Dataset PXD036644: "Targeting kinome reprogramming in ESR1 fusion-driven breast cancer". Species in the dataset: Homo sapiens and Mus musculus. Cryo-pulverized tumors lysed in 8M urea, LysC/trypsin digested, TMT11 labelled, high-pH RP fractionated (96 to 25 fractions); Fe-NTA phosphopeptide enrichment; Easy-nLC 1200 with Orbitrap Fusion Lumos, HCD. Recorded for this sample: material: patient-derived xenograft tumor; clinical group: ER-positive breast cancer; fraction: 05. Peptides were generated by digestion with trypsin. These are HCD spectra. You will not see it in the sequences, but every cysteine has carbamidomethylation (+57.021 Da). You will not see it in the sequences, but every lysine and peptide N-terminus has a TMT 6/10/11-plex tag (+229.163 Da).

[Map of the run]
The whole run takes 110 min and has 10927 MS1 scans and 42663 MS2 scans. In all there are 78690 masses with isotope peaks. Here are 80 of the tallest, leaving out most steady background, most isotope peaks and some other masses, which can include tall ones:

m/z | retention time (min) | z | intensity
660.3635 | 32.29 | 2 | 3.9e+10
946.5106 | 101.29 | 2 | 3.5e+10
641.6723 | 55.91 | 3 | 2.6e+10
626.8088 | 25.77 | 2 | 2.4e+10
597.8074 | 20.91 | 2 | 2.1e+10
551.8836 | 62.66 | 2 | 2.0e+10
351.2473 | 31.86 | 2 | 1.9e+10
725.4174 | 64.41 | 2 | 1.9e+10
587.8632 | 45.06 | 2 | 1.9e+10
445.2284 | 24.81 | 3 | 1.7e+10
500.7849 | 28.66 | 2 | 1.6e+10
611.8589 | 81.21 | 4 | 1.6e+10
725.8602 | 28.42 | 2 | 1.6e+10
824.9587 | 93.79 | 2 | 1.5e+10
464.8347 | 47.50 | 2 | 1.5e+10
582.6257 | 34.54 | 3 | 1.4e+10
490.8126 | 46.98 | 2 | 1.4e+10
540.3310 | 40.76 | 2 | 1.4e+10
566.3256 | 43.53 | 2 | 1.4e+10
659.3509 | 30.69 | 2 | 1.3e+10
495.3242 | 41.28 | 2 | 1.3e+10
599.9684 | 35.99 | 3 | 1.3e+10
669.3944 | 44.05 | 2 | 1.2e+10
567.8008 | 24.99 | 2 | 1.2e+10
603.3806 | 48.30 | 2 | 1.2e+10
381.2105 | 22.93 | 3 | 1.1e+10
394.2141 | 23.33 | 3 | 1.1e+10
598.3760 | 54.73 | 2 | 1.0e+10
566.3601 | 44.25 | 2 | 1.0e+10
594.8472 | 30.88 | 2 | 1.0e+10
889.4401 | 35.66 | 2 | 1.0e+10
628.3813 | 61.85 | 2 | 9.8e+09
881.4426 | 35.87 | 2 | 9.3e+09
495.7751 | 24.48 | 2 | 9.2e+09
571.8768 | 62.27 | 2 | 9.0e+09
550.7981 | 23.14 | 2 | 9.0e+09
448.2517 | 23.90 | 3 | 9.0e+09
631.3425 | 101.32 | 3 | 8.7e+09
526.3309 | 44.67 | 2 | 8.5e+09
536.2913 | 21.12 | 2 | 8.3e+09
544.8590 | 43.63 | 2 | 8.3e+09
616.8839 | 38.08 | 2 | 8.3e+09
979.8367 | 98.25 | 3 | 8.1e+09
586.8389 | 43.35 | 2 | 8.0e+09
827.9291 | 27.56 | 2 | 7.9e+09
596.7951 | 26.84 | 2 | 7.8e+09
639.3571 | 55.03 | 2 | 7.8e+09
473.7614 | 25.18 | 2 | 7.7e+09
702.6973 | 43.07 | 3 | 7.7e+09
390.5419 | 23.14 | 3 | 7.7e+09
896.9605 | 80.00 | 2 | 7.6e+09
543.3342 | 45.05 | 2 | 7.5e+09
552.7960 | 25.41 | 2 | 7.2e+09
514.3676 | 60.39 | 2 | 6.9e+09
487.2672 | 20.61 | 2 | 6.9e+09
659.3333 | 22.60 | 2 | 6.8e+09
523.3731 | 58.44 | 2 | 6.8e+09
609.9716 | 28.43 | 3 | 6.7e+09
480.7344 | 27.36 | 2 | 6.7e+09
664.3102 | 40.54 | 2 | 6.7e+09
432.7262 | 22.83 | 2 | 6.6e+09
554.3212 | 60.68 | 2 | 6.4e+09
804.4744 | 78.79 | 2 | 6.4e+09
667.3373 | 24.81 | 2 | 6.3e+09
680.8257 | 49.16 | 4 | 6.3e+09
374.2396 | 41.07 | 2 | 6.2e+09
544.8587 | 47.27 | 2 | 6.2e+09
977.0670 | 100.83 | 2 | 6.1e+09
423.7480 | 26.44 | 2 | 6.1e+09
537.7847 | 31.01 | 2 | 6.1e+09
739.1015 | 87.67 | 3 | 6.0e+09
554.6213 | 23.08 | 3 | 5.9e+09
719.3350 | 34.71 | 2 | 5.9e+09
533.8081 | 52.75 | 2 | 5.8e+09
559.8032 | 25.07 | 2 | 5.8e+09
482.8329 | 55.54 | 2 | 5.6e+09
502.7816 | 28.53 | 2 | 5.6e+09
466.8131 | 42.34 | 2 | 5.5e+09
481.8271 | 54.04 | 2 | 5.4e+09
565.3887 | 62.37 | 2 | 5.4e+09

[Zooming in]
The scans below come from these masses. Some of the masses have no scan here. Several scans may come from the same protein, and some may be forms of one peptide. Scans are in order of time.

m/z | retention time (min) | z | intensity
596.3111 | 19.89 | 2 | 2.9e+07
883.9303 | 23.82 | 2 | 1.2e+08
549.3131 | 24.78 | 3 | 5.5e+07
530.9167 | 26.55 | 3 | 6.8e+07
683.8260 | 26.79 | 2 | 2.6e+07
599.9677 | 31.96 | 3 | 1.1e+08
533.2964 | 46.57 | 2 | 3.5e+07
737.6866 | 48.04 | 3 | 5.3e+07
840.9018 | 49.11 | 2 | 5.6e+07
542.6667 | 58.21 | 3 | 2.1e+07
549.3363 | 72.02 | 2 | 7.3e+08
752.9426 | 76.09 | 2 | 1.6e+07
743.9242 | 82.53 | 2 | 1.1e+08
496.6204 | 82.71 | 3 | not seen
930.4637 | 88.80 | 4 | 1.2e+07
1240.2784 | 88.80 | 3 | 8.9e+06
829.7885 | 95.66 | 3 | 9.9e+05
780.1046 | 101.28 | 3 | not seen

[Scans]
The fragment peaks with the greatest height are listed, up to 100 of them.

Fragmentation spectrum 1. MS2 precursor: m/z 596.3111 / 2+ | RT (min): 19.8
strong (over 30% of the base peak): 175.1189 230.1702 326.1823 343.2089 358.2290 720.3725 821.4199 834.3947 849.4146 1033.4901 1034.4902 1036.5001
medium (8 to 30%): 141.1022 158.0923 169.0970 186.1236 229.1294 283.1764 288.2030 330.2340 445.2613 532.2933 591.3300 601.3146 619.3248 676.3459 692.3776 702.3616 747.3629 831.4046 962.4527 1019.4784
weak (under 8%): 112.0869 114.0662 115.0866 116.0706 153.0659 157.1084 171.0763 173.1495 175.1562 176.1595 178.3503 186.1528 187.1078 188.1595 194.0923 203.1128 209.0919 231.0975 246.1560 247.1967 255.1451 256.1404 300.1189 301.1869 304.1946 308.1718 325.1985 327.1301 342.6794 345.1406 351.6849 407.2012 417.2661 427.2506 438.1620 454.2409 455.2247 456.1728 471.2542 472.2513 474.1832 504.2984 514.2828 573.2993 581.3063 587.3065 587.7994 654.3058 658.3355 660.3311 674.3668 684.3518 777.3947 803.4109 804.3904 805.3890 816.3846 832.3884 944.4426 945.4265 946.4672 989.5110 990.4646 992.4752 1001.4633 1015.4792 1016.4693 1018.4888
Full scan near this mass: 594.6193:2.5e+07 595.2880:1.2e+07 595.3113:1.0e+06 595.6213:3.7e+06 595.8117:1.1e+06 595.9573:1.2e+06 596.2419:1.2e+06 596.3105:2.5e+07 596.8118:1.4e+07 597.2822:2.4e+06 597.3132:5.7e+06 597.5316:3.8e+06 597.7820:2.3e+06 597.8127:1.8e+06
Hits:
1. QSSSTEPAR, probability 0.99
Protein: Hepatoma-derived growth factor-related protein 2 (HDGFL2, Q7Z4V5)
Annotation: y1 = 175.1189 | y2 = 246.1560 | y3 = 343.2089 | y4 = 472.2513 | y5 = 573.2993 | y6 = 660.3311 | y7 = 747.3629 | y8 = 834.3947 | b1 = 358.2290 | b2 = 445.2613 | b3 = 532.2933 | b4 = 619.3248 | b5 = 720.3725 | b6 = 849.4146 | b7 = 946.4672 | y1-H2O = 157.1084 | y1-NH3 = 158.0923 | y2-NH3 = 229.1294 | y3-H2O = 325.1985 | y3-NH3 = 326.1823 | y4-H2O = 454.2409 | y4-NH3 = 455.2247 | y8-H2O = 816.3846 | b2-H2O = 427.2506 | b3-H2O = 514.2828 | b4-H2O = 601.3146 | b5-H2O = 702.3616 | b6-H2O = 831.4046 | b6-NH3 = 832.3884 | a1 = 330.2340 | a2 = 417.2661 | a3 = 504.2984 | a4 = 591.3300 | a5 = 692.3776 | a6 = 821.4199 | precursor-H2O 2+ = 587.3065 | precursor-NH3 2+ = 587.7994 | PA-CO internal = 141.1022 | PA internal = 169.0970 | TE internal = 231.0975 | Imm-R-NH3 = 112.0869 | tag ion = 230.1702

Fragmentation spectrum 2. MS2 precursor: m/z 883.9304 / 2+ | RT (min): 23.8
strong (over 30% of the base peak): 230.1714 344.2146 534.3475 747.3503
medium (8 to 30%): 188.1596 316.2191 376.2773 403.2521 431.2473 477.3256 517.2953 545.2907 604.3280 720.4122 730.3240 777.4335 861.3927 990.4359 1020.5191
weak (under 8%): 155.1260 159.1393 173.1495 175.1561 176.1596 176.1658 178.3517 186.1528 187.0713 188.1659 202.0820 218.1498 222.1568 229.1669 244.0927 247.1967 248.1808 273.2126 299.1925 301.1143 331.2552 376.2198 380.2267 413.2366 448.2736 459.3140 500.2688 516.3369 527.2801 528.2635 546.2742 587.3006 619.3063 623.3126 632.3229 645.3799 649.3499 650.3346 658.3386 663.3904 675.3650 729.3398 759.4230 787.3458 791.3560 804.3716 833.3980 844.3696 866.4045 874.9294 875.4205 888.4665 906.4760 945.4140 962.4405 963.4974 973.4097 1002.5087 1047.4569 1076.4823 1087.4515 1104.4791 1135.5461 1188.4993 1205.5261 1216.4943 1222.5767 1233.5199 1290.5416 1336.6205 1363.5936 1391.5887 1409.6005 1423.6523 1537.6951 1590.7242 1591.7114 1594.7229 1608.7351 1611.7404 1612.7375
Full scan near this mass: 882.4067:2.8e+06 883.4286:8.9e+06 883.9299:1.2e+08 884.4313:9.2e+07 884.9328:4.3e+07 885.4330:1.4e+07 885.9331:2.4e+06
Hits:
1. NSNSDGGEGGEGTK, probability 0.99
Protein: ADP-ribosylation factor GTPase-activating protein 1 (ARFGAP1, Q8N6T3)
Annotation: y1 = 376.2773 | y2 = 477.3256 | y3 = 534.3475 | y4 = 663.3904 | y5 = 720.4122 | y6 = 777.4335 | y7 = 906.4760 | y8 = 963.4974 | y9 = 1020.5191 | y10 = 1135.5461 | y11 = 1222.5767 | y12 = 1336.6205 | y13 = 1423.6523 | b1 = 344.2146 | b2 = 431.2473 | b3 = 545.2907 | b4 = 632.3229 | b5 = 747.3503 | b6 = 804.3716 | b7 = 861.3927 | b8 = 990.4359 | b9 = 1047.4569 | b10 = 1104.4791 | b11 = 1233.5199 | b12 = 1290.5416 | b13 = 1391.5887 | y2-H2O = 459.3140 | y3-H2O = 516.3369 | y4-H2O = 645.3799 | y6-H2O = 759.4230 | y7-H2O = 888.4665 | y9-H2O = 1002.5087 | b2-H2O = 413.2366 | b3-H2O = 527.2801 | b3-NH3 = 528.2635 | b5-H2O = 729.3398 | b5-NH3 = 730.3240 | b6-NH3 = 787.3458 | b7-NH3 = 844.3696 | b8-NH3 = 973.4097 | b10-NH3 = 1087.4515 | b11-NH3 = 1216.4943 | a1 = 316.2191 | a2 = 403.2521 | a3 = 517.2953 | a4 = 604.3280 | a7 = 833.3980 | a8 = 962.4405 | a10 = 1076.4823 | a11 = 1205.5261 | a13 = 1363.5936 | precursor-H2O 2+ = 874.9294 | precursor-NH3 2+ = 875.4205 | GE internal = 187.0713 | SN internal = 202.0820 | GGE internal = 244.0927 | GGEG internal = 301.1143 | tag ion = 230.1714

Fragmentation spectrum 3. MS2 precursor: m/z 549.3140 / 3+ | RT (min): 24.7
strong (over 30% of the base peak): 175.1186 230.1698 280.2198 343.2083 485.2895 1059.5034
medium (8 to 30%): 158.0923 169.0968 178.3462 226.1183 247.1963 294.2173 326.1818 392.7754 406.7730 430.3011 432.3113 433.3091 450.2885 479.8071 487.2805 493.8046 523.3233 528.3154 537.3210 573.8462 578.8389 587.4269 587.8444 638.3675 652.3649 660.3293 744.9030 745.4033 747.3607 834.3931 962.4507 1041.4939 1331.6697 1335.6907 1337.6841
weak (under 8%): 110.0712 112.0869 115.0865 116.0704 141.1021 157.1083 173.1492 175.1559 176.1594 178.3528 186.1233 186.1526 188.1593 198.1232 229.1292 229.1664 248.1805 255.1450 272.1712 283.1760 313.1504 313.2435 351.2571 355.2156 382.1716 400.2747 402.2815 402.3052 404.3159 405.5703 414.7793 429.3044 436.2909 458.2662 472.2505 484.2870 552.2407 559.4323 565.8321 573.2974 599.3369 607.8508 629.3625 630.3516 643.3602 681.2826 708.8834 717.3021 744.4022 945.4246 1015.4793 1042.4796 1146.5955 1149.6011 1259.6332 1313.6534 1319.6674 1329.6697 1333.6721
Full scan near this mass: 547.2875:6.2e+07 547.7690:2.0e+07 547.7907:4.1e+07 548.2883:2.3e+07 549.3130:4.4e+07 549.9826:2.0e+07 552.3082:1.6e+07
Compared with scan 1, this peptide measures about 454.31 Da heavier. Recurring here: that scan's y1, y3, y4, y5, y6, y7 and y8.
Hits:
1. KPQSSSTEPAR, probability 0.99
Protein: Hepatoma-derived growth factor-related protein 2 (HDGFL2, Q7Z4V5)
Annotation: y1 = 175.1186 | y3 = 343.2083 | y4 = 472.2505 | y5 = 573.2974 | y6 = 660.3293 | y7 = 747.3607 | y8 = 834.3931 | y9 = 962.4507 | y10 = 1059.5034 | b1 = 587.4269 | b1 2+ = 294.2173 | b3 2+ = 406.7730 | b4 2+ = 450.2885 | b5 2+ = 493.8046 | b6 2+ = 537.3210 | b7 2+ = 587.8444 | b8 2+ = 652.3649 | y1-H2O = 157.1083 | y1-NH3 = 158.0923 | y2-NH3 = 229.1292 | y3-NH3 = 326.1818 | y9-NH3 = 945.4246 | y10-H2O = 1041.4939 | y10-NH3 = 1042.4796 | b5-NH3 2+ = 485.2895 | b6-H2O 2+ = 528.3154 | b7-H2O 2+ = 578.8389 | b8-H2O 2+ = 643.3602 | a1 = 559.4323 | PA-CO internal = 141.1021 | PA internal = 169.0968 | PQ-CO internal = 198.1232 | PQ internal = 226.1183 | PQS internal = 313.1504 | Imm-R-NH3 = 112.0869 | tag ion = 230.1698

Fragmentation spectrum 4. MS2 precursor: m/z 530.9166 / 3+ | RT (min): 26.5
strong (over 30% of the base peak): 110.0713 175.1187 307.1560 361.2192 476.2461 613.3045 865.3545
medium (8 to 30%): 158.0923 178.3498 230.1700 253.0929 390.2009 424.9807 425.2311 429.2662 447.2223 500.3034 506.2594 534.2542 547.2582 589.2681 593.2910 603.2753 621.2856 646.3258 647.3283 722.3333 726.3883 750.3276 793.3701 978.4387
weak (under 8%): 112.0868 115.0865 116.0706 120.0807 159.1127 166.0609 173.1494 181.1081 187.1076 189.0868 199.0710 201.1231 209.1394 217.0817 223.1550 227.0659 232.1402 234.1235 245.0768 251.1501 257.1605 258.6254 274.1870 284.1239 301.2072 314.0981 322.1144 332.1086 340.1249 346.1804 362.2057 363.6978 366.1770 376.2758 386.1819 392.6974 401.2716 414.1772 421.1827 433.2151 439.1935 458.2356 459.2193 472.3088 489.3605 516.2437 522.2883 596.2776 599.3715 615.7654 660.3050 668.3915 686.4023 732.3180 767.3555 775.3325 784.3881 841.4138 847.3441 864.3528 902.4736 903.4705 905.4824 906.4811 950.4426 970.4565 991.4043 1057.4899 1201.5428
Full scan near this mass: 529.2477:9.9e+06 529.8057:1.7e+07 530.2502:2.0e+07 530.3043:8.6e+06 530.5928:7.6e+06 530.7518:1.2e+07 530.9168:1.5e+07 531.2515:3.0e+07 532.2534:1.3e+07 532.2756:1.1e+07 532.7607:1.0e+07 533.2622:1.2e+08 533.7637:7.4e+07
Hits:
1. CGSSEDLHDSVR, probability 0.99
Protein: Hepatoma-derived growth factor-related protein 2 (HDGFL2, Q7Z4V5)
Annotation: y1 = 175.1187 | y2 = 274.1870 | y3 = 361.2192 | y4 = 476.2461 | y5 = 613.3045 | y5 2+ = 307.1560 | y6 = 726.3883 | y6 2+ = 363.6978 | y7 = 841.4138 | y8 = 970.4565 | y9 = 1057.4899 | y11 = 1201.5428 | b1 = 390.2009 | b2 = 447.2223 | b3 = 534.2542 | b4 = 621.2856 | b5 = 750.3276 | b6 = 865.3545 | b7 = 978.4387 | b9 2+ = 615.7654 | y1-NH3 = 158.0923 | y2-NH3 = 257.1605 | y4-H2O = 458.2356 | y4-NH3 = 459.2193 | y5-NH3 = 596.2776 | b3-H2O = 516.2437 | b4-H2O = 603.2753 | b5-H2O = 732.3180 | b6-H2O = 847.3441 | a1 = 362.2057 | a3 = 506.2594 | a4 = 593.2910 | a5 = 722.3333 | a7 = 950.4426 | SV-CO internal = 159.1127 | SV internal = 187.1076 | SE-CO internal = 189.0868 | SE-H2O internal = 199.0710 | SE internal = 217.0817 | LH-CO internal = 223.1550 | ED-H2O internal = 227.0659 | ED internal = 245.0768 | LH internal = 251.1501 | HD internal = 253.0929 | SED-H2O internal = 314.0981 | HDS-H2O internal = 322.1144 | SED internal = 332.1086 | HDS internal = 340.1249 | DLH internal = 366.1770 | HDSV internal = 439.1935 | Imm-H = 110.0713 | Imm-R-NH3 = 112.0868 | tag ion = 230.1700

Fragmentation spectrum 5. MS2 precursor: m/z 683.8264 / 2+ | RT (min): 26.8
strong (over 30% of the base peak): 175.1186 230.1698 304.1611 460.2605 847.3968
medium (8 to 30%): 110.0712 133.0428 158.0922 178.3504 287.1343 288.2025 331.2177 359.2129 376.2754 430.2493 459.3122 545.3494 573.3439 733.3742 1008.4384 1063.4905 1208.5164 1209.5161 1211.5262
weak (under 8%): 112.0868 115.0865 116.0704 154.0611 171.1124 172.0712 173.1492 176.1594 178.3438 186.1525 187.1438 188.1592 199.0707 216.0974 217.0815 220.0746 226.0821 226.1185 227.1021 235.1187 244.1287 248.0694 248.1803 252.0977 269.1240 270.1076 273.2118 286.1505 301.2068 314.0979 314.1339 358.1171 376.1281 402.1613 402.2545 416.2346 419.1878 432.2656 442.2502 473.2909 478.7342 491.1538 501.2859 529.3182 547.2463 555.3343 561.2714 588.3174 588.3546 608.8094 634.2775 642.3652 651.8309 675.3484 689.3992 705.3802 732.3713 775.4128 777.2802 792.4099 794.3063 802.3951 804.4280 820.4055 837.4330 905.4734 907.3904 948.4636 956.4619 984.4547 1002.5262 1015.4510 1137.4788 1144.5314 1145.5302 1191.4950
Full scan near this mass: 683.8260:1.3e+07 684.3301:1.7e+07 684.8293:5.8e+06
Hits:
1. ETICSQDER, probability 0.99
Protein: Coronin-1C (Coro1c, Q9WUM4, Mus musculus)
Annotation: y1 = 175.1186 | y2 = 304.1611 | y3 = 419.1878 | y4 = 547.2463 | y5 = 634.2775 | y6 = 794.3063 | y7 = 907.3904 | y8 = 1008.4384 | b1 = 359.2129 | b2 = 460.2605 | b3 = 573.3439 | b4 = 733.3742 | b5 = 820.4055 | b6 = 948.4636 | b7 = 1063.4905 | y1-NH3 = 158.0922 | y2-H2O = 286.1505 | y2-NH3 = 287.1343 | y3-NH3 = 402.1613 | y6-NH3 = 777.2802 | b2-H2O = 442.2502 | b3-H2O = 555.3343 | b5-H2O = 802.3951 | a1 = 331.2177 | a2 = 432.2656 | a3 = 545.3494 | a4 = 705.3802 | a5 = 792.4099 | SQ internal = 216.0974 | CS-CO internal = 220.0746 | CS internal = 248.0694 | CSQ-H2O internal = 358.1171 | CSQ internal = 376.1281 | CSQD internal = 491.1538 | Imm-R-NH3 = 112.0868 | Imm-C(cam) = 133.0428 | tag ion = 230.1698
Further peaks fit a co-eluting peptide: AEASSGDHPTDTEM[Oxidation]K/3 at m/z 684.00, with y1 = 376.2754 | b2 = 430.2493 | b3 = 501.2859 | b4 = 588.3174 | b5 = 675.3484 | b6 = 732.3713 | b7 = 847.3968 | b8 = 984.4547

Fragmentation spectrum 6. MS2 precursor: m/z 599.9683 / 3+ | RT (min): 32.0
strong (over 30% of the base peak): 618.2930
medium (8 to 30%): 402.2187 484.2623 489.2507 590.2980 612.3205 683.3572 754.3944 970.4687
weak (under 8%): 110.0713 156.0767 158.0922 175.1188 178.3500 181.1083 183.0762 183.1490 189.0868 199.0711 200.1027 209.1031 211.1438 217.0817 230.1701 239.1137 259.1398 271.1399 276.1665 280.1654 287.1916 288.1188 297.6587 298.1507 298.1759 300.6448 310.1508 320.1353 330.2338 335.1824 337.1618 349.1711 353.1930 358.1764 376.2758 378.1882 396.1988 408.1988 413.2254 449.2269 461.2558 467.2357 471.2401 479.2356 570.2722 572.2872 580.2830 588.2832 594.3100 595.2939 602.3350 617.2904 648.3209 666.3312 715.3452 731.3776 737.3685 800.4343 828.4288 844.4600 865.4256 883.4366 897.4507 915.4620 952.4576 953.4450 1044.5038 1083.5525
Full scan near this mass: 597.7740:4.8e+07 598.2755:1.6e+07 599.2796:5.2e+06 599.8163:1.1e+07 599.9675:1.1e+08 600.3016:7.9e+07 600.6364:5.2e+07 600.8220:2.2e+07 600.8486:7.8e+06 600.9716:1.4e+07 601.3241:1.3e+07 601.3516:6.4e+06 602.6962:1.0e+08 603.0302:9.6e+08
Hits:
1. GDSEPLSEAAQAHTR, probability 0.99
Protein: E3 ubiquitin-protein ligase BRE1B (RNF40, O75150)
Annotation: y1 = 175.1188 | y2 = 276.1665 | y3 = 413.2254 | y4 = 484.2623 | y5 = 612.3205 | y6 = 683.3572 | y7 = 754.3944 | y8 = 883.4366 | y9 = 970.4687 | y10 = 1083.5525 | b1 = 287.1916 | b2 = 402.2187 | b3 = 489.2507 | b4 = 618.2930 | b5 = 715.3452 | b6 = 828.4288 | b7 = 915.4620 | b8 = 1044.5038 | y1-NH3 = 158.0922 | y2-NH3 = 259.1398 | y3-NH3 = 396.1988 | y4-NH3 = 467.2357 | y5-H2O = 594.3100 | y5-NH3 = 595.2939 | y5-H2O 2+ = 297.6587 | y5-NH3 2+ = 298.1507 | y6-NH3 = 666.3312 | y7-NH3 = 737.3685 | y8-H2O = 865.4256 | y9-H2O = 952.4576 | y9-NH3 = 953.4450 | b3-H2O = 471.2401 | b7-H2O = 897.4507 | a3 = 461.2558 | a4 = 590.2980 | a6 = 800.4343 | AH-CO internal = 181.1083 | PL-CO internal = 183.1490 | SE-CO internal = 189.0868 | SE-H2O internal = 199.0711 | AQ internal = 200.1027 | AH internal = 209.1031 | PL internal = 211.1438 | SE internal = 217.0817 | HT internal = 239.1137 | AAQ internal = 271.1399 | PLS-H2O internal = 280.1654 | SEA internal = 288.1188 | PLS internal = 298.1759 | AHT internal = 310.1508 | QAH internal = 337.1618 | AQAH internal = 408.1988 | Imm-H = 110.0713 | tag ion = 230.1701

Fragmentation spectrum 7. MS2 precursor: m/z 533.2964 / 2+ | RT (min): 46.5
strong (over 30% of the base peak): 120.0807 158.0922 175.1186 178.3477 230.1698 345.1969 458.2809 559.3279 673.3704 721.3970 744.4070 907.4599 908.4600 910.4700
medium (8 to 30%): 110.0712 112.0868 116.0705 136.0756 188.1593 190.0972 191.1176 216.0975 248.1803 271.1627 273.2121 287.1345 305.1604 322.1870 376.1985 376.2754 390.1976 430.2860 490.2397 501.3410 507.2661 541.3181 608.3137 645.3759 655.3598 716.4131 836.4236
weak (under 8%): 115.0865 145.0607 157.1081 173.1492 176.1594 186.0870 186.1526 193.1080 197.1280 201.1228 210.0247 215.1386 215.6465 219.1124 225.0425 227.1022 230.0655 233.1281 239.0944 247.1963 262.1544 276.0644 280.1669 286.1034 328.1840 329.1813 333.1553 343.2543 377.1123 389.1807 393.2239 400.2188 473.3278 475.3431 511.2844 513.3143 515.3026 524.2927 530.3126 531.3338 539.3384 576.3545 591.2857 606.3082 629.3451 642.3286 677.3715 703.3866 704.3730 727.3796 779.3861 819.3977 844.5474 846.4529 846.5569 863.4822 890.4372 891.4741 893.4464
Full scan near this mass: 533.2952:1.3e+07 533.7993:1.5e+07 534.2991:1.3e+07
Hits:
1. DITNAFR, probability 0.99
Protein: Protein prenyltransferase alpha subunit repeat-containing protein 1 (PTAR1, Q7Z6K3)
Annotation: y1 = 175.1186 | y2 = 322.1870 | y3 = 393.2239 | y4 = 507.2661 | y5 = 608.3137 | y6 = 721.3970 | b1 = 345.1969 | b2 = 458.2809 | b3 = 559.3279 | b4 = 673.3704 | b5 = 744.4070 | b6 = 891.4741 | y1-H2O = 157.1081 | y1-NH3 = 158.0922 | y2-NH3 = 305.1604 | y3-NH3 = 376.1985 | y4-NH3 = 490.2397 | y5-NH3 = 591.2857 | y6-H2O = 703.3866 | y6-NH3 = 704.3730 | b3-H2O = 541.3181 | b4-H2O = 655.3598 | b5-NH3 = 727.3796 | a2 = 430.2860 | a3 = 531.3338 | a4 = 645.3759 | a5 = 716.4131 | a6 = 863.4822 | precursor-H2O 2+ = 524.2927 | NA internal = 186.0870 | AF-CO internal = 191.1176 | IT-H2O internal = 197.1280 | IT internal = 215.1386 | TN internal = 216.0975 | AF internal = 219.1124 | TNA internal = 287.1345 | ITN internal = 329.1813 | NAF internal = 333.1553 | ITNA internal = 400.2188 | Imm-R-NH3 = 112.0868 | Imm-F = 120.0807 | tag ion = 230.1698

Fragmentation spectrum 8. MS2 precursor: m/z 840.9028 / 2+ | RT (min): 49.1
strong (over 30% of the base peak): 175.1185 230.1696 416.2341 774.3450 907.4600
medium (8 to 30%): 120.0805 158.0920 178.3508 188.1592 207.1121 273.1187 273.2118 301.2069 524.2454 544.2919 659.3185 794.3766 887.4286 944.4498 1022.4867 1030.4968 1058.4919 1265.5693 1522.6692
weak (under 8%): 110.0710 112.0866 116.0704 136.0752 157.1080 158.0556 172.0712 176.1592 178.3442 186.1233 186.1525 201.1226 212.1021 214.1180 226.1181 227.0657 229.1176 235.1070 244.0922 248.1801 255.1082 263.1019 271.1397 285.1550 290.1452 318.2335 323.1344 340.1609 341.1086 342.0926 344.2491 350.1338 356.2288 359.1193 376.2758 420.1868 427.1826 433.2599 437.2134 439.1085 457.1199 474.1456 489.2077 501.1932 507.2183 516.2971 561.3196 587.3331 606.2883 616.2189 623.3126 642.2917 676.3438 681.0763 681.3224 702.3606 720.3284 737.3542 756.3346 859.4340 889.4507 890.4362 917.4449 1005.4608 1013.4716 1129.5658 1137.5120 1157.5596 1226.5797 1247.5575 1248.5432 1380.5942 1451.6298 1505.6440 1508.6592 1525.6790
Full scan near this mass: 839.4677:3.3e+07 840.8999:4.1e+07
Hits:
1. ADQDDIGNVSFDR, probability 0.99
Protein: Serine/threonine-protein phosphatase 6 regulatory subunit 3 (PPP6R3, Q5H9R7)
Annotation: y1 = 175.1185 | y2 = 290.1452 | y3 = 437.2134 | y4 = 524.2454 | y5 = 623.3126 | y6 = 737.3542 | y7 = 794.3766 | y8 = 907.4600 | y9 = 1022.4867 | y10 = 1137.5120 | y11 = 1265.5693 | y12 = 1380.5942 | b1 = 301.2069 | b2 = 416.2341 | b3 = 544.2919 | b4 = 659.3185 | b5 = 774.3450 | b6 = 887.4286 | b7 = 944.4498 | b8 = 1058.4919 | b9 = 1157.5596 | y1-H2O = 157.1080 | y1-NH3 = 158.0920 | y2-NH3 = 273.1187 | y3-NH3 = 420.1868 | y4-NH3 = 507.2183 | y5-NH3 = 606.2883 | y6-NH3 = 720.3284 | y8-H2O = 889.4507 | y8-NH3 = 890.4362 | y9-NH3 = 1005.4608 | y11-H2O = 1247.5575 | y11-NH3 = 1248.5432 | b4-NH3 = 642.2917 | b5-H2O = 756.3346 | b10-H2O = 1226.5797 | a1 = 273.2118 | a3 = 516.2971 | a6 = 859.4340 | a8 = 1030.4968 | a9 = 1129.5658 | GN internal = 172.0712 | NV-CO internal = 186.1233 | DI-CO internal = 201.1226 | SF-CO internal = 207.1121 | NV internal = 214.1180 | DI internal = 229.1176 | SF internal = 235.1070 | DQ internal = 244.0922 | FD internal = 263.1019 | GNV internal = 271.1397 | IGN internal = 285.1550 | SFD internal = 350.1338 | DQD internal = 359.1193 | DQDD internal = 474.1456 | Imm-R-NH3 = 112.0866 | Imm-F = 120.0805 | tag ion = 230.1696

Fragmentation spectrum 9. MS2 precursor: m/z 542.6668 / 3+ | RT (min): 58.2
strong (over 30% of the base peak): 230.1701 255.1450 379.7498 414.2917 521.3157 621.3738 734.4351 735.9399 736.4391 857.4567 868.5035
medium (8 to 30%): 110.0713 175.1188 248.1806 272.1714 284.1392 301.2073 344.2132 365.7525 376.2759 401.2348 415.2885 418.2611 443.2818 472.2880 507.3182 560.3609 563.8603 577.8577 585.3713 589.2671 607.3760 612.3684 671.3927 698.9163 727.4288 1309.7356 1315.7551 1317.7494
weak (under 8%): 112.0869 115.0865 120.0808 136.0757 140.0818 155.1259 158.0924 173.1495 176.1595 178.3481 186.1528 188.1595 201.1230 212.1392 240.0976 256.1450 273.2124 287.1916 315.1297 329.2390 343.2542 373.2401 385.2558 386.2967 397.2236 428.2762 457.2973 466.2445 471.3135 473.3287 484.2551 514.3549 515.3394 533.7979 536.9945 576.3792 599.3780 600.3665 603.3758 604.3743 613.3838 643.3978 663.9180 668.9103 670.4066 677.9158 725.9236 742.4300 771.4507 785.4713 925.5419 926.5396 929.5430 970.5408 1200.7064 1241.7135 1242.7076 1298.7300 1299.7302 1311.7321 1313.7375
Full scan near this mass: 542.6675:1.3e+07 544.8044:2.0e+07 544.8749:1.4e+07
Hits:
1. GNKPWISLPR, probability 0.99
Protein: Small ribosomal subunit protein eS4, X isoform (RPS4X, P62701) (or a close relative)
Annotation: y1 = 175.1188 | y2 = 272.1714 | y3 = 385.2558 | y4 = 472.2880 | y5 = 585.3713 | y6 = 771.4507 | y7 = 868.5035 | y8 2+ = 613.3838 | y9 2+ = 670.4066 | b1 = 287.1916 | b2 = 401.2348 | b3 2+ = 379.7498 | b4 2+ = 428.2762 | b5 2+ = 521.3157 | b6 2+ = 577.8577 | b7 2+ = 621.3738 | b8 2+ = 677.9158 | y1-NH3 = 158.0924 | y2-NH3 = 255.1450 | y8-H2O 2+ = 604.3743 | b7-H2O 2+ = 612.3684 | b8-H2O 2+ = 668.9103 | a2 = 373.2401 | precursor-NH3 3+ = 536.9945 | PWI internal = 397.2236 | PWIS internal = 484.2551 | Imm-R-NH3 = 112.0869 | tag ion = 230.1701

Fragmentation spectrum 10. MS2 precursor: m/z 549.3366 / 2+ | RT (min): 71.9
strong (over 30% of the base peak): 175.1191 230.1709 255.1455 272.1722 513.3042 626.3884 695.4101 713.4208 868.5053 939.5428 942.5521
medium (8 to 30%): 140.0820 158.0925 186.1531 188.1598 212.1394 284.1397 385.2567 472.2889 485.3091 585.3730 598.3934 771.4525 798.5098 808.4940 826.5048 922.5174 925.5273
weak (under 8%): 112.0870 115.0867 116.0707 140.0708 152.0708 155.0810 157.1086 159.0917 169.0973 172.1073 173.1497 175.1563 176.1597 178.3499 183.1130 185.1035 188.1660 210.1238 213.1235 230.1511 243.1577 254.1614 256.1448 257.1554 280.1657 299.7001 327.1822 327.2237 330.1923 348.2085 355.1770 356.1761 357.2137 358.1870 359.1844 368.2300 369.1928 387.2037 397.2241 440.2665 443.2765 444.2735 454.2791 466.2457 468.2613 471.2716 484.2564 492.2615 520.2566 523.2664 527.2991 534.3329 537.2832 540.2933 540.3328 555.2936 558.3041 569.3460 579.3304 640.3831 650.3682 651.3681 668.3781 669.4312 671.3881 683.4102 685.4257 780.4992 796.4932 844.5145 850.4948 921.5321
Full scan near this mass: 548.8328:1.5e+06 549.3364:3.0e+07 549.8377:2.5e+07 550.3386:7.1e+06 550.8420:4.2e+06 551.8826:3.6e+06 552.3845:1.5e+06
Relative to scan 9, this peptide measures about 528.32 Da lighter. Recurring here: scan 9's y1, y2, y3, y4, y5 and y6.
Hits:
1. PWISLPR, probability 0.99
Protein: Small ribosomal subunit protein eS4, X isoform (RPS4X, P62701) (or a close relative)
Annotation: y1 = 175.1191 | y2 = 272.1722 | y3 = 385.2567 | y4 = 472.2889 | y5 = 585.3730 | y6 = 771.4525 | b1 = 327.2237 | b2 = 513.3042 | b3 = 626.3884 | b4 = 713.4208 | b5 = 826.5048 | y1-H2O = 157.1086 | y1-NH3 = 158.0925 | y2-H2O = 254.1614 | y2-NH3 = 255.1455 | y3-NH3 = 368.2300 | y4-H2O = 454.2791 | b4-H2O = 695.4101 | b5-H2O = 808.4940 | a2 = 485.3091 | a3 = 598.3934 | a4 = 685.4257 | a5 = 798.5098 | precursor-H2O 2+ = 540.3328 | WIS-H2O internal = 369.1928 | WIS internal = 387.2037 | Imm-R-NH3 = 112.0870 | Imm-W = 159.0917 | tag ion = 230.1709

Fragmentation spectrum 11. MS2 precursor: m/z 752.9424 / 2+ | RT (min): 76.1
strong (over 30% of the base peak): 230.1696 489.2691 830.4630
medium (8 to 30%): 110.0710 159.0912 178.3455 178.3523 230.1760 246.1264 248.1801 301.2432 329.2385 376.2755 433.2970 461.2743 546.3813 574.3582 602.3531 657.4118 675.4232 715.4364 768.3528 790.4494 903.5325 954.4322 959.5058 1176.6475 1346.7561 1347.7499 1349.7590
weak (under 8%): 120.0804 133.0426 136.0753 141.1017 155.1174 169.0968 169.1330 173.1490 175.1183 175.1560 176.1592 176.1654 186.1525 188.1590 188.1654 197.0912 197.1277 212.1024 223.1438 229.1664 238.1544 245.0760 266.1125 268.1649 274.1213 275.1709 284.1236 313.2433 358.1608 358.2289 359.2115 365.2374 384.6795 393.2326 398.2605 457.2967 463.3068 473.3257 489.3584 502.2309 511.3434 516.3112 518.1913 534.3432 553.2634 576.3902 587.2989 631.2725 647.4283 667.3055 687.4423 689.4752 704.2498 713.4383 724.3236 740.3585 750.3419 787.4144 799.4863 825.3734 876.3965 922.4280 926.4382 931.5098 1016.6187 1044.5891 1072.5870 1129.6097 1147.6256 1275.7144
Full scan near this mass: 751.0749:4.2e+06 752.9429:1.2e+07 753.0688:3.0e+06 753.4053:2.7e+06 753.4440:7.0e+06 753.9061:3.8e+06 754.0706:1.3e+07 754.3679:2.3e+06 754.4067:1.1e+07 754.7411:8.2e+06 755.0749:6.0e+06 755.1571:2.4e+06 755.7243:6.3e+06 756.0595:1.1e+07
Hits:
1. VCIIDEIGK, probability 0.99
Protein: Cancer-related nucleoside-triphosphatase homolog (Ntpcr, Q9CQA9, Mus musculus)
Annotation: y1 = 376.2755 | y2 = 433.2970 | y3 = 546.3813 | y4 = 675.4232 | y5 = 790.4494 | y6 = 903.5325 | y7 = 1016.6187 | y8 = 1176.6475 | b1 = 329.2385 | b2 = 489.2691 | b3 = 602.3531 | b4 = 715.4364 | b5 = 830.4630 | b6 = 959.5058 | b7 = 1072.5870 | b8 = 1129.6097 | y4-H2O = 657.4118 | a1 = 301.2432 | a2 = 461.2743 | a3 = 574.3582 | a4 = 687.4423 | a6 = 931.5098 | a7 = 1044.5891 | DE internal = 245.0760 | CI-CO internal = 246.1264 | CI internal = 274.1213 | IDE internal = 358.1608 | CIID internal = 502.2309 | Imm-C(cam) = 133.0426 | tag ion = 230.1696

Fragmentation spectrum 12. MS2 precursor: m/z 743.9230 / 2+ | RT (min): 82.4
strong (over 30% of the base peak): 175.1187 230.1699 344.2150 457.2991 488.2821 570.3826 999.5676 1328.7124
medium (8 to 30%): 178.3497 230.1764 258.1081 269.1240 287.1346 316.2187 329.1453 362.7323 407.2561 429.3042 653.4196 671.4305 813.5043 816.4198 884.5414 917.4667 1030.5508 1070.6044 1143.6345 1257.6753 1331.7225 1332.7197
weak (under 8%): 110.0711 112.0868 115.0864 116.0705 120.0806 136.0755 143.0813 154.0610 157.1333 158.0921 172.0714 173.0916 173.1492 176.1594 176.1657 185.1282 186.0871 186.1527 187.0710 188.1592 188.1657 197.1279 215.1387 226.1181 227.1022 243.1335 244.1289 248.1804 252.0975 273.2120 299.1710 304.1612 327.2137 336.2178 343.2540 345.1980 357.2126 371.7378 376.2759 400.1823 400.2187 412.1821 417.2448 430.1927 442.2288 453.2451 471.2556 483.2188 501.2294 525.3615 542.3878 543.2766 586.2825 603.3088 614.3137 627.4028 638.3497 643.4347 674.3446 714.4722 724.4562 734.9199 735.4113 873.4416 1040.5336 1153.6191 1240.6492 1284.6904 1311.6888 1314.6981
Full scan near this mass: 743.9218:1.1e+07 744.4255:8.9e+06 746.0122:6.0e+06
Hits:
1. NLLTAAADAIER, probability 0.99
Protein: ATP-binding cassette sub-family D member 1 (ABCD1, P33897)
Annotation: y1 = 175.1187 | y2 = 304.1612 | y3 = 417.2448 | y4 = 488.2821 | y5 = 603.3088 | y6 = 674.3446 | y8 = 816.4198 | y9 = 917.4667 | y10 = 1030.5508 | y11 = 1143.6345 | b1 = 344.2150 | b2 = 457.2991 | b3 = 570.3826 | b4 = 671.4305 | b6 = 813.5043 | b7 = 884.5414 | b8 = 999.5676 | b9 = 1070.6044 | y1-NH3 = 158.0921 | y2-NH3 = 287.1346 | y3-NH3 = 400.2187 | y4-NH3 = 471.2556 | y5-NH3 = 586.2825 | b4-H2O = 653.4196 | b5-H2O = 724.4562 | a1 = 316.2187 | a2 = 429.3042 | a3 = 542.3878 | a4 = 643.4347 | precursor-H2O 2+ = 734.9199 | precursor-NH3 2+ = 735.4113 | AA-CO internal = 115.0864 | AA internal = 143.0813 | AI-CO internal = 157.1333 | TA internal = 173.0916 | AI internal = 185.1282 | AD internal = 187.0710 | LT-H2O internal = 197.1279 | LT internal = 215.1387 | TAA-H2O internal = 226.1181 | IE internal = 243.1335 | TAA internal = 244.1289 | AAD internal = 258.1081 | AAAD internal = 329.1453 | LTAA internal = 357.2126 | Imm-R-NH3 = 112.0868 | tag ion = 230.1699

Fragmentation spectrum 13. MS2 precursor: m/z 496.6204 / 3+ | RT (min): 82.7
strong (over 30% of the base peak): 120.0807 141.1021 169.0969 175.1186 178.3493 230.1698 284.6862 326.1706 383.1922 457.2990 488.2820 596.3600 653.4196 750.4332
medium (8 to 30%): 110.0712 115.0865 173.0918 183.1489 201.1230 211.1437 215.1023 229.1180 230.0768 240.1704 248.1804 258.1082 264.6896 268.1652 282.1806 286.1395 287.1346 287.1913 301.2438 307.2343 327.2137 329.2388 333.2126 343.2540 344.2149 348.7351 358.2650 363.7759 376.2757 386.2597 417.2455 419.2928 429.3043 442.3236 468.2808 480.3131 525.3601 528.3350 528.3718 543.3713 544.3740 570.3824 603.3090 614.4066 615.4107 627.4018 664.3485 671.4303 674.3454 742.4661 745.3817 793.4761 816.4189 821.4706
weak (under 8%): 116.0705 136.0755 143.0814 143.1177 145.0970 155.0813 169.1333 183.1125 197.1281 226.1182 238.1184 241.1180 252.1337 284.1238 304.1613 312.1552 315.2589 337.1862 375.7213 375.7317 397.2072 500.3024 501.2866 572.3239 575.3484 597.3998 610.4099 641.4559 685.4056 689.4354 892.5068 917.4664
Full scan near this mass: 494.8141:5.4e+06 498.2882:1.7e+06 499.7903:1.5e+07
Hits:
1. NLLTAAADAIER as its M+1 isotope, probability 0.99
Protein: ATP-binding cassette sub-family D member 1 (ABCD1, P33897)
Annotation: y1 = 175.1186 | y2 = 304.1613 | y3 = 417.2455 | y4 = 488.2820 | y5 = 603.3090 | y6 = 674.3454 | y7 = 745.3817 | y8 = 816.4189 | y9 = 917.4664 | y11 2+ = 572.3239 | b1 = 344.2149 | b2 = 457.2990 | b3 = 570.3824 | b4 = 671.4303 | b5 = 742.4661 | y2-NH3 = 287.1346 | b4-H2O = 653.4196 | a2 = 429.3043 | AAD internal = 258.1082 | tag ion = 230.1698

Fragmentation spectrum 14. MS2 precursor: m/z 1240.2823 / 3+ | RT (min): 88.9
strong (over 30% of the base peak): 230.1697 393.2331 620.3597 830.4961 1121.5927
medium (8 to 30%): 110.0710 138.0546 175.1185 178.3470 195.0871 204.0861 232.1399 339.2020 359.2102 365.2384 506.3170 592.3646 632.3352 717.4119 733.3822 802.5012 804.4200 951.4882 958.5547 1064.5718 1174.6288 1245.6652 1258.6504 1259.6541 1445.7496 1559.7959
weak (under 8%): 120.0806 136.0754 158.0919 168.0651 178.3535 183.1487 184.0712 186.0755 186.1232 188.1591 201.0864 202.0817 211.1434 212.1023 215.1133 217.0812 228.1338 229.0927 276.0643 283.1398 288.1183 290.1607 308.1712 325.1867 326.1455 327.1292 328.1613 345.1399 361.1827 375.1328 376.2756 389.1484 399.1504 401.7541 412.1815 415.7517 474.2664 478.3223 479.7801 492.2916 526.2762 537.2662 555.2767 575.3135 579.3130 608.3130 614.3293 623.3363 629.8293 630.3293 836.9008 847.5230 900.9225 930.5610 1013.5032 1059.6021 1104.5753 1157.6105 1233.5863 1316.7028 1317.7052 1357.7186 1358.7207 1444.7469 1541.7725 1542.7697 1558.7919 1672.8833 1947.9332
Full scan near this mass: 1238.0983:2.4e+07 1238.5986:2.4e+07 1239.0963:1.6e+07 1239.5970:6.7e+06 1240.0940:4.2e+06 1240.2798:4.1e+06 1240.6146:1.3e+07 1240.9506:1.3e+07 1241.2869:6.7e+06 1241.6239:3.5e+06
Hits:
1. YLNPLQTDAAENNVCDINSVHGLFATGTIEGR, probability 0.99
Protein: Nucleolar protein 10 (NOL10, Q9BSC4)
Annotation: y1 = 175.1185 | y2 = 232.1399 | y3 = 361.1827 | y4 = 474.2664 | y5 = 575.3135 | y6 = 632.3352 | y7 = 733.3822 | y8 = 804.4200 | y9 = 951.4882 | y10 = 1064.5718 | y11 = 1121.5927 | y12 = 1258.6504 | y12 2+ = 629.8293 | y13 = 1357.7186 | y14 = 1444.7469 | y15 = 1558.7919 | b1 = 393.2331 | b2 = 506.3170 | b3 = 620.3597 | b4 = 717.4119 | b5 = 830.4961 | b6 = 958.5547 | b7 = 1059.6021 | b8 = 1174.6288 | b9 = 1245.6652 | b10 = 1316.7028 | b11 = 1445.7496 | b12 = 1559.7959 | y1-NH3 = 158.0919 | y2-NH3 = 215.1133 | y6-H2O = 614.3293 | y11-NH3 = 1104.5753 | b8-NH3 = 1157.6105 | b12-H2O = 1541.7725 | b12-NH3 = 1542.7697 | a1 = 365.2384 | a2 = 478.3223 | a3 = 592.3646 | a5 = 802.5012 | a6 = 930.5610 | PL-CO internal = 183.1487 | NS-H2O internal = 184.0712 | HG internal = 195.0871 | AE internal = 201.0864 | NS internal = 202.0817 | PL internal = 211.1434 | NP internal = 212.1023 | TD internal = 217.0812 | LN internal = 228.1338 | NN internal = 229.0927 | CD internal = 276.0643 | TDA internal = 288.1183 | HGL internal = 308.1712 | LNP internal = 325.1867 | QTD-H2O internal = 327.1292 | NNV internal = 328.1613 | PLQ internal = 339.2020 | QTD internal = 345.1399 | VCD internal = 375.1328 | CDI internal = 389.1484 | PLQTD internal = 555.2767 | Imm-H = 110.0710 | Imm-F = 120.0806 | Imm-Y = 136.0754 | tag ion = 230.1697 | y12 2+ 13C = 630.3293 | y12 13C = 1259.6541 | b10 13C = 1317.7052 | y13 13C = 1358.7207

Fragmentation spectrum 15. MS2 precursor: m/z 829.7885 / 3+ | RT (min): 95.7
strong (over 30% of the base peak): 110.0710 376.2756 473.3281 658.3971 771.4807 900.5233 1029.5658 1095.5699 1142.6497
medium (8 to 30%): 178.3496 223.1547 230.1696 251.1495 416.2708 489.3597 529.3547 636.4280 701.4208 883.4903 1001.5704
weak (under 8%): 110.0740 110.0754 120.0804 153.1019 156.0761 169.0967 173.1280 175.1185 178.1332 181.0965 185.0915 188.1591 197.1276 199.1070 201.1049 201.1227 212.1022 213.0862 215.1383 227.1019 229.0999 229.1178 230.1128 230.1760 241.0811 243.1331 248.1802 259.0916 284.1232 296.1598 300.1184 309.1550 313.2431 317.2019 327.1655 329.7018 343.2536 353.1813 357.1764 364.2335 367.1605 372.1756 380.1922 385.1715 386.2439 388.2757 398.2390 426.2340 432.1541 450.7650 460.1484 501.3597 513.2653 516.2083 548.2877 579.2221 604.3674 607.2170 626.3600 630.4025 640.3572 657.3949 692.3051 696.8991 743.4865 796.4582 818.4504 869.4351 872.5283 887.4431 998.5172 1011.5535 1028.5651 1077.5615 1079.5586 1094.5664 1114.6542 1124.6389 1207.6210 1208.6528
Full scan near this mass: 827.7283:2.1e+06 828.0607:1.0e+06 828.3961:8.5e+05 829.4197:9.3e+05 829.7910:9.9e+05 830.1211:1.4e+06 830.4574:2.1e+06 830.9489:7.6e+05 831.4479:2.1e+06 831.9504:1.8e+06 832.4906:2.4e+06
Hits:
1. SVIELEELHLPDSCFLK, probability 0.99
Protein: Protein CMSS1 (Cmss1, Q9CZT6, Mus musculus)
Annotation: y1 = 376.2756 | y2 = 489.3597 | y3 = 636.4280 | y4 = 796.4582 | y5 = 883.4903 | y6 = 998.5172 | y7 = 1095.5699 | y7 2+ = 548.2877 | y8 = 1208.6528 | b1 = 317.2019 | b2 = 416.2708 | b3 = 529.3547 | b4 = 658.3971 | b5 = 771.4807 | b6 = 900.5233 | b7 = 1029.5658 | b8 = 1142.6497 | b9 2+ = 640.3572 | b10 2+ = 696.8991 | y7-H2O = 1077.5615 | b7-H2O = 1011.5535 | b8-H2O = 1124.6389 | a2 = 388.2757 | a3 = 501.3597 | a4 = 630.4025 | a5 = 743.4865 | a6 = 872.5283 | a7 = 1001.5704 | a8 = 1114.6542 | PD-CO internal = 185.0915 | PD internal = 213.0862 | IE-CO internal = 215.1383 | LH-CO internal = 223.1547 | EE-H2O internal = 241.0811 | IE internal = 243.1331 | LH internal = 251.1495 | EE internal = 259.0916 | PDS internal = 300.1184 | LHL internal = 364.2335 | ELE internal = 372.1756 | ELH internal = 380.1922 | PDSC internal = 460.1484 | PDSCF internal = 607.2170 | Imm-H = 110.0710 | Imm-F = 120.0804 | tag ion = 230.1696

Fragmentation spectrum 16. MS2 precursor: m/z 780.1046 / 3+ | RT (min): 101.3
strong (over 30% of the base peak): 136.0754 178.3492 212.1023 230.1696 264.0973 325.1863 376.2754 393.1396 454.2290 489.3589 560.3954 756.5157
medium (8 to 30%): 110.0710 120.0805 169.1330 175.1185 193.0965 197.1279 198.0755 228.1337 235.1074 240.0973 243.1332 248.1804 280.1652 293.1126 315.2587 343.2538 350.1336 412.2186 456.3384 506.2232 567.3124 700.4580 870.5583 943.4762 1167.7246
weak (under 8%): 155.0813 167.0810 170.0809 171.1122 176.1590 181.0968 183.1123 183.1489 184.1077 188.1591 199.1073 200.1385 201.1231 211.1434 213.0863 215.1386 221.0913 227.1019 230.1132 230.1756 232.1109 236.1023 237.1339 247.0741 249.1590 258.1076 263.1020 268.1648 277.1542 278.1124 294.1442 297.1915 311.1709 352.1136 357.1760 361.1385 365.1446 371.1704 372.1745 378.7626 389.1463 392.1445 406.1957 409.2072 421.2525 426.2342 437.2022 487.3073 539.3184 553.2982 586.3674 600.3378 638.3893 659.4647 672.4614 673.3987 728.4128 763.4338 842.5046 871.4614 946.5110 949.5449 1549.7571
Hits: unassigned

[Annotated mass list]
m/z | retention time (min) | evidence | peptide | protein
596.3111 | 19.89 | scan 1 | QSSSTEPAR | HDGFL2
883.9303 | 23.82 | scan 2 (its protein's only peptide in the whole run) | NSNSDGGEGGEGTK | ARFGAP1 (rests on one peptide)
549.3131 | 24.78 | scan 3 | KPQSSSTEPAR | HDGFL2
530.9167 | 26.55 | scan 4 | CGSSEDLHDSVR | HDGFL2
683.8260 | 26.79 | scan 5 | ETICSQDER | Coro1c
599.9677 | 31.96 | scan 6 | GDSEPLSEAAQAHTR | RNF40
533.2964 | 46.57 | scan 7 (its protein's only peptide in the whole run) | DITNAFR | PTAR1 (rests on one peptide)
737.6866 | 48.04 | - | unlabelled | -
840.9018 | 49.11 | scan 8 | ADQDDIGNVSFDR | PPP6R3
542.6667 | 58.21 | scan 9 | GNKPWISLPR | RPS4X (or a close relative)
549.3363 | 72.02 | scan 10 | PWISLPR | RPS4X (or a close relative)
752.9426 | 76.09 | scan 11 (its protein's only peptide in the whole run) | VCIIDEIGK | Ntpcr (rests on one peptide)
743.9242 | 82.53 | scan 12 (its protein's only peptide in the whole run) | NLLTAAADAIER | ABCD1 (rests on one peptide)
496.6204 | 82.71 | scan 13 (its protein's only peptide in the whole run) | NLLTAAADAIER as its M+1 isotope | ABCD1 (rests on one peptide)
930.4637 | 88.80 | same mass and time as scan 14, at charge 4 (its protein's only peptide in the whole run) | YLNPLQTDAAENNVCDINSVHGLFATGTIEGR | NOL10 (rests on one peptide)
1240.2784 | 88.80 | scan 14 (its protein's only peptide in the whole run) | YLNPLQTDAAENNVCDINSVHGLFATGTIEGR | NOL10 (rests on one peptide)
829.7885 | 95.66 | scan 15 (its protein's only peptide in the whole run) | SVIELEELHLPDSCFLK | Cmss1 (rests on one peptide)
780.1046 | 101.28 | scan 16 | unlabelled | -

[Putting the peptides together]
- Scans 1, 3 and 4: 3 peptides of Hepatoma-derived growth factor-related protein 2 (HDGFL2, Q7Z4V5). These scans cover residues 415-425 and 631-642 of its 671 residues.
- Scans 9 and 10: 2 peptides of Small ribosomal subunit protein eS4, X isoform (RPS4X, P62701). These scans cover residues 231-240 of its 263 residues. Each could also come from a close relative.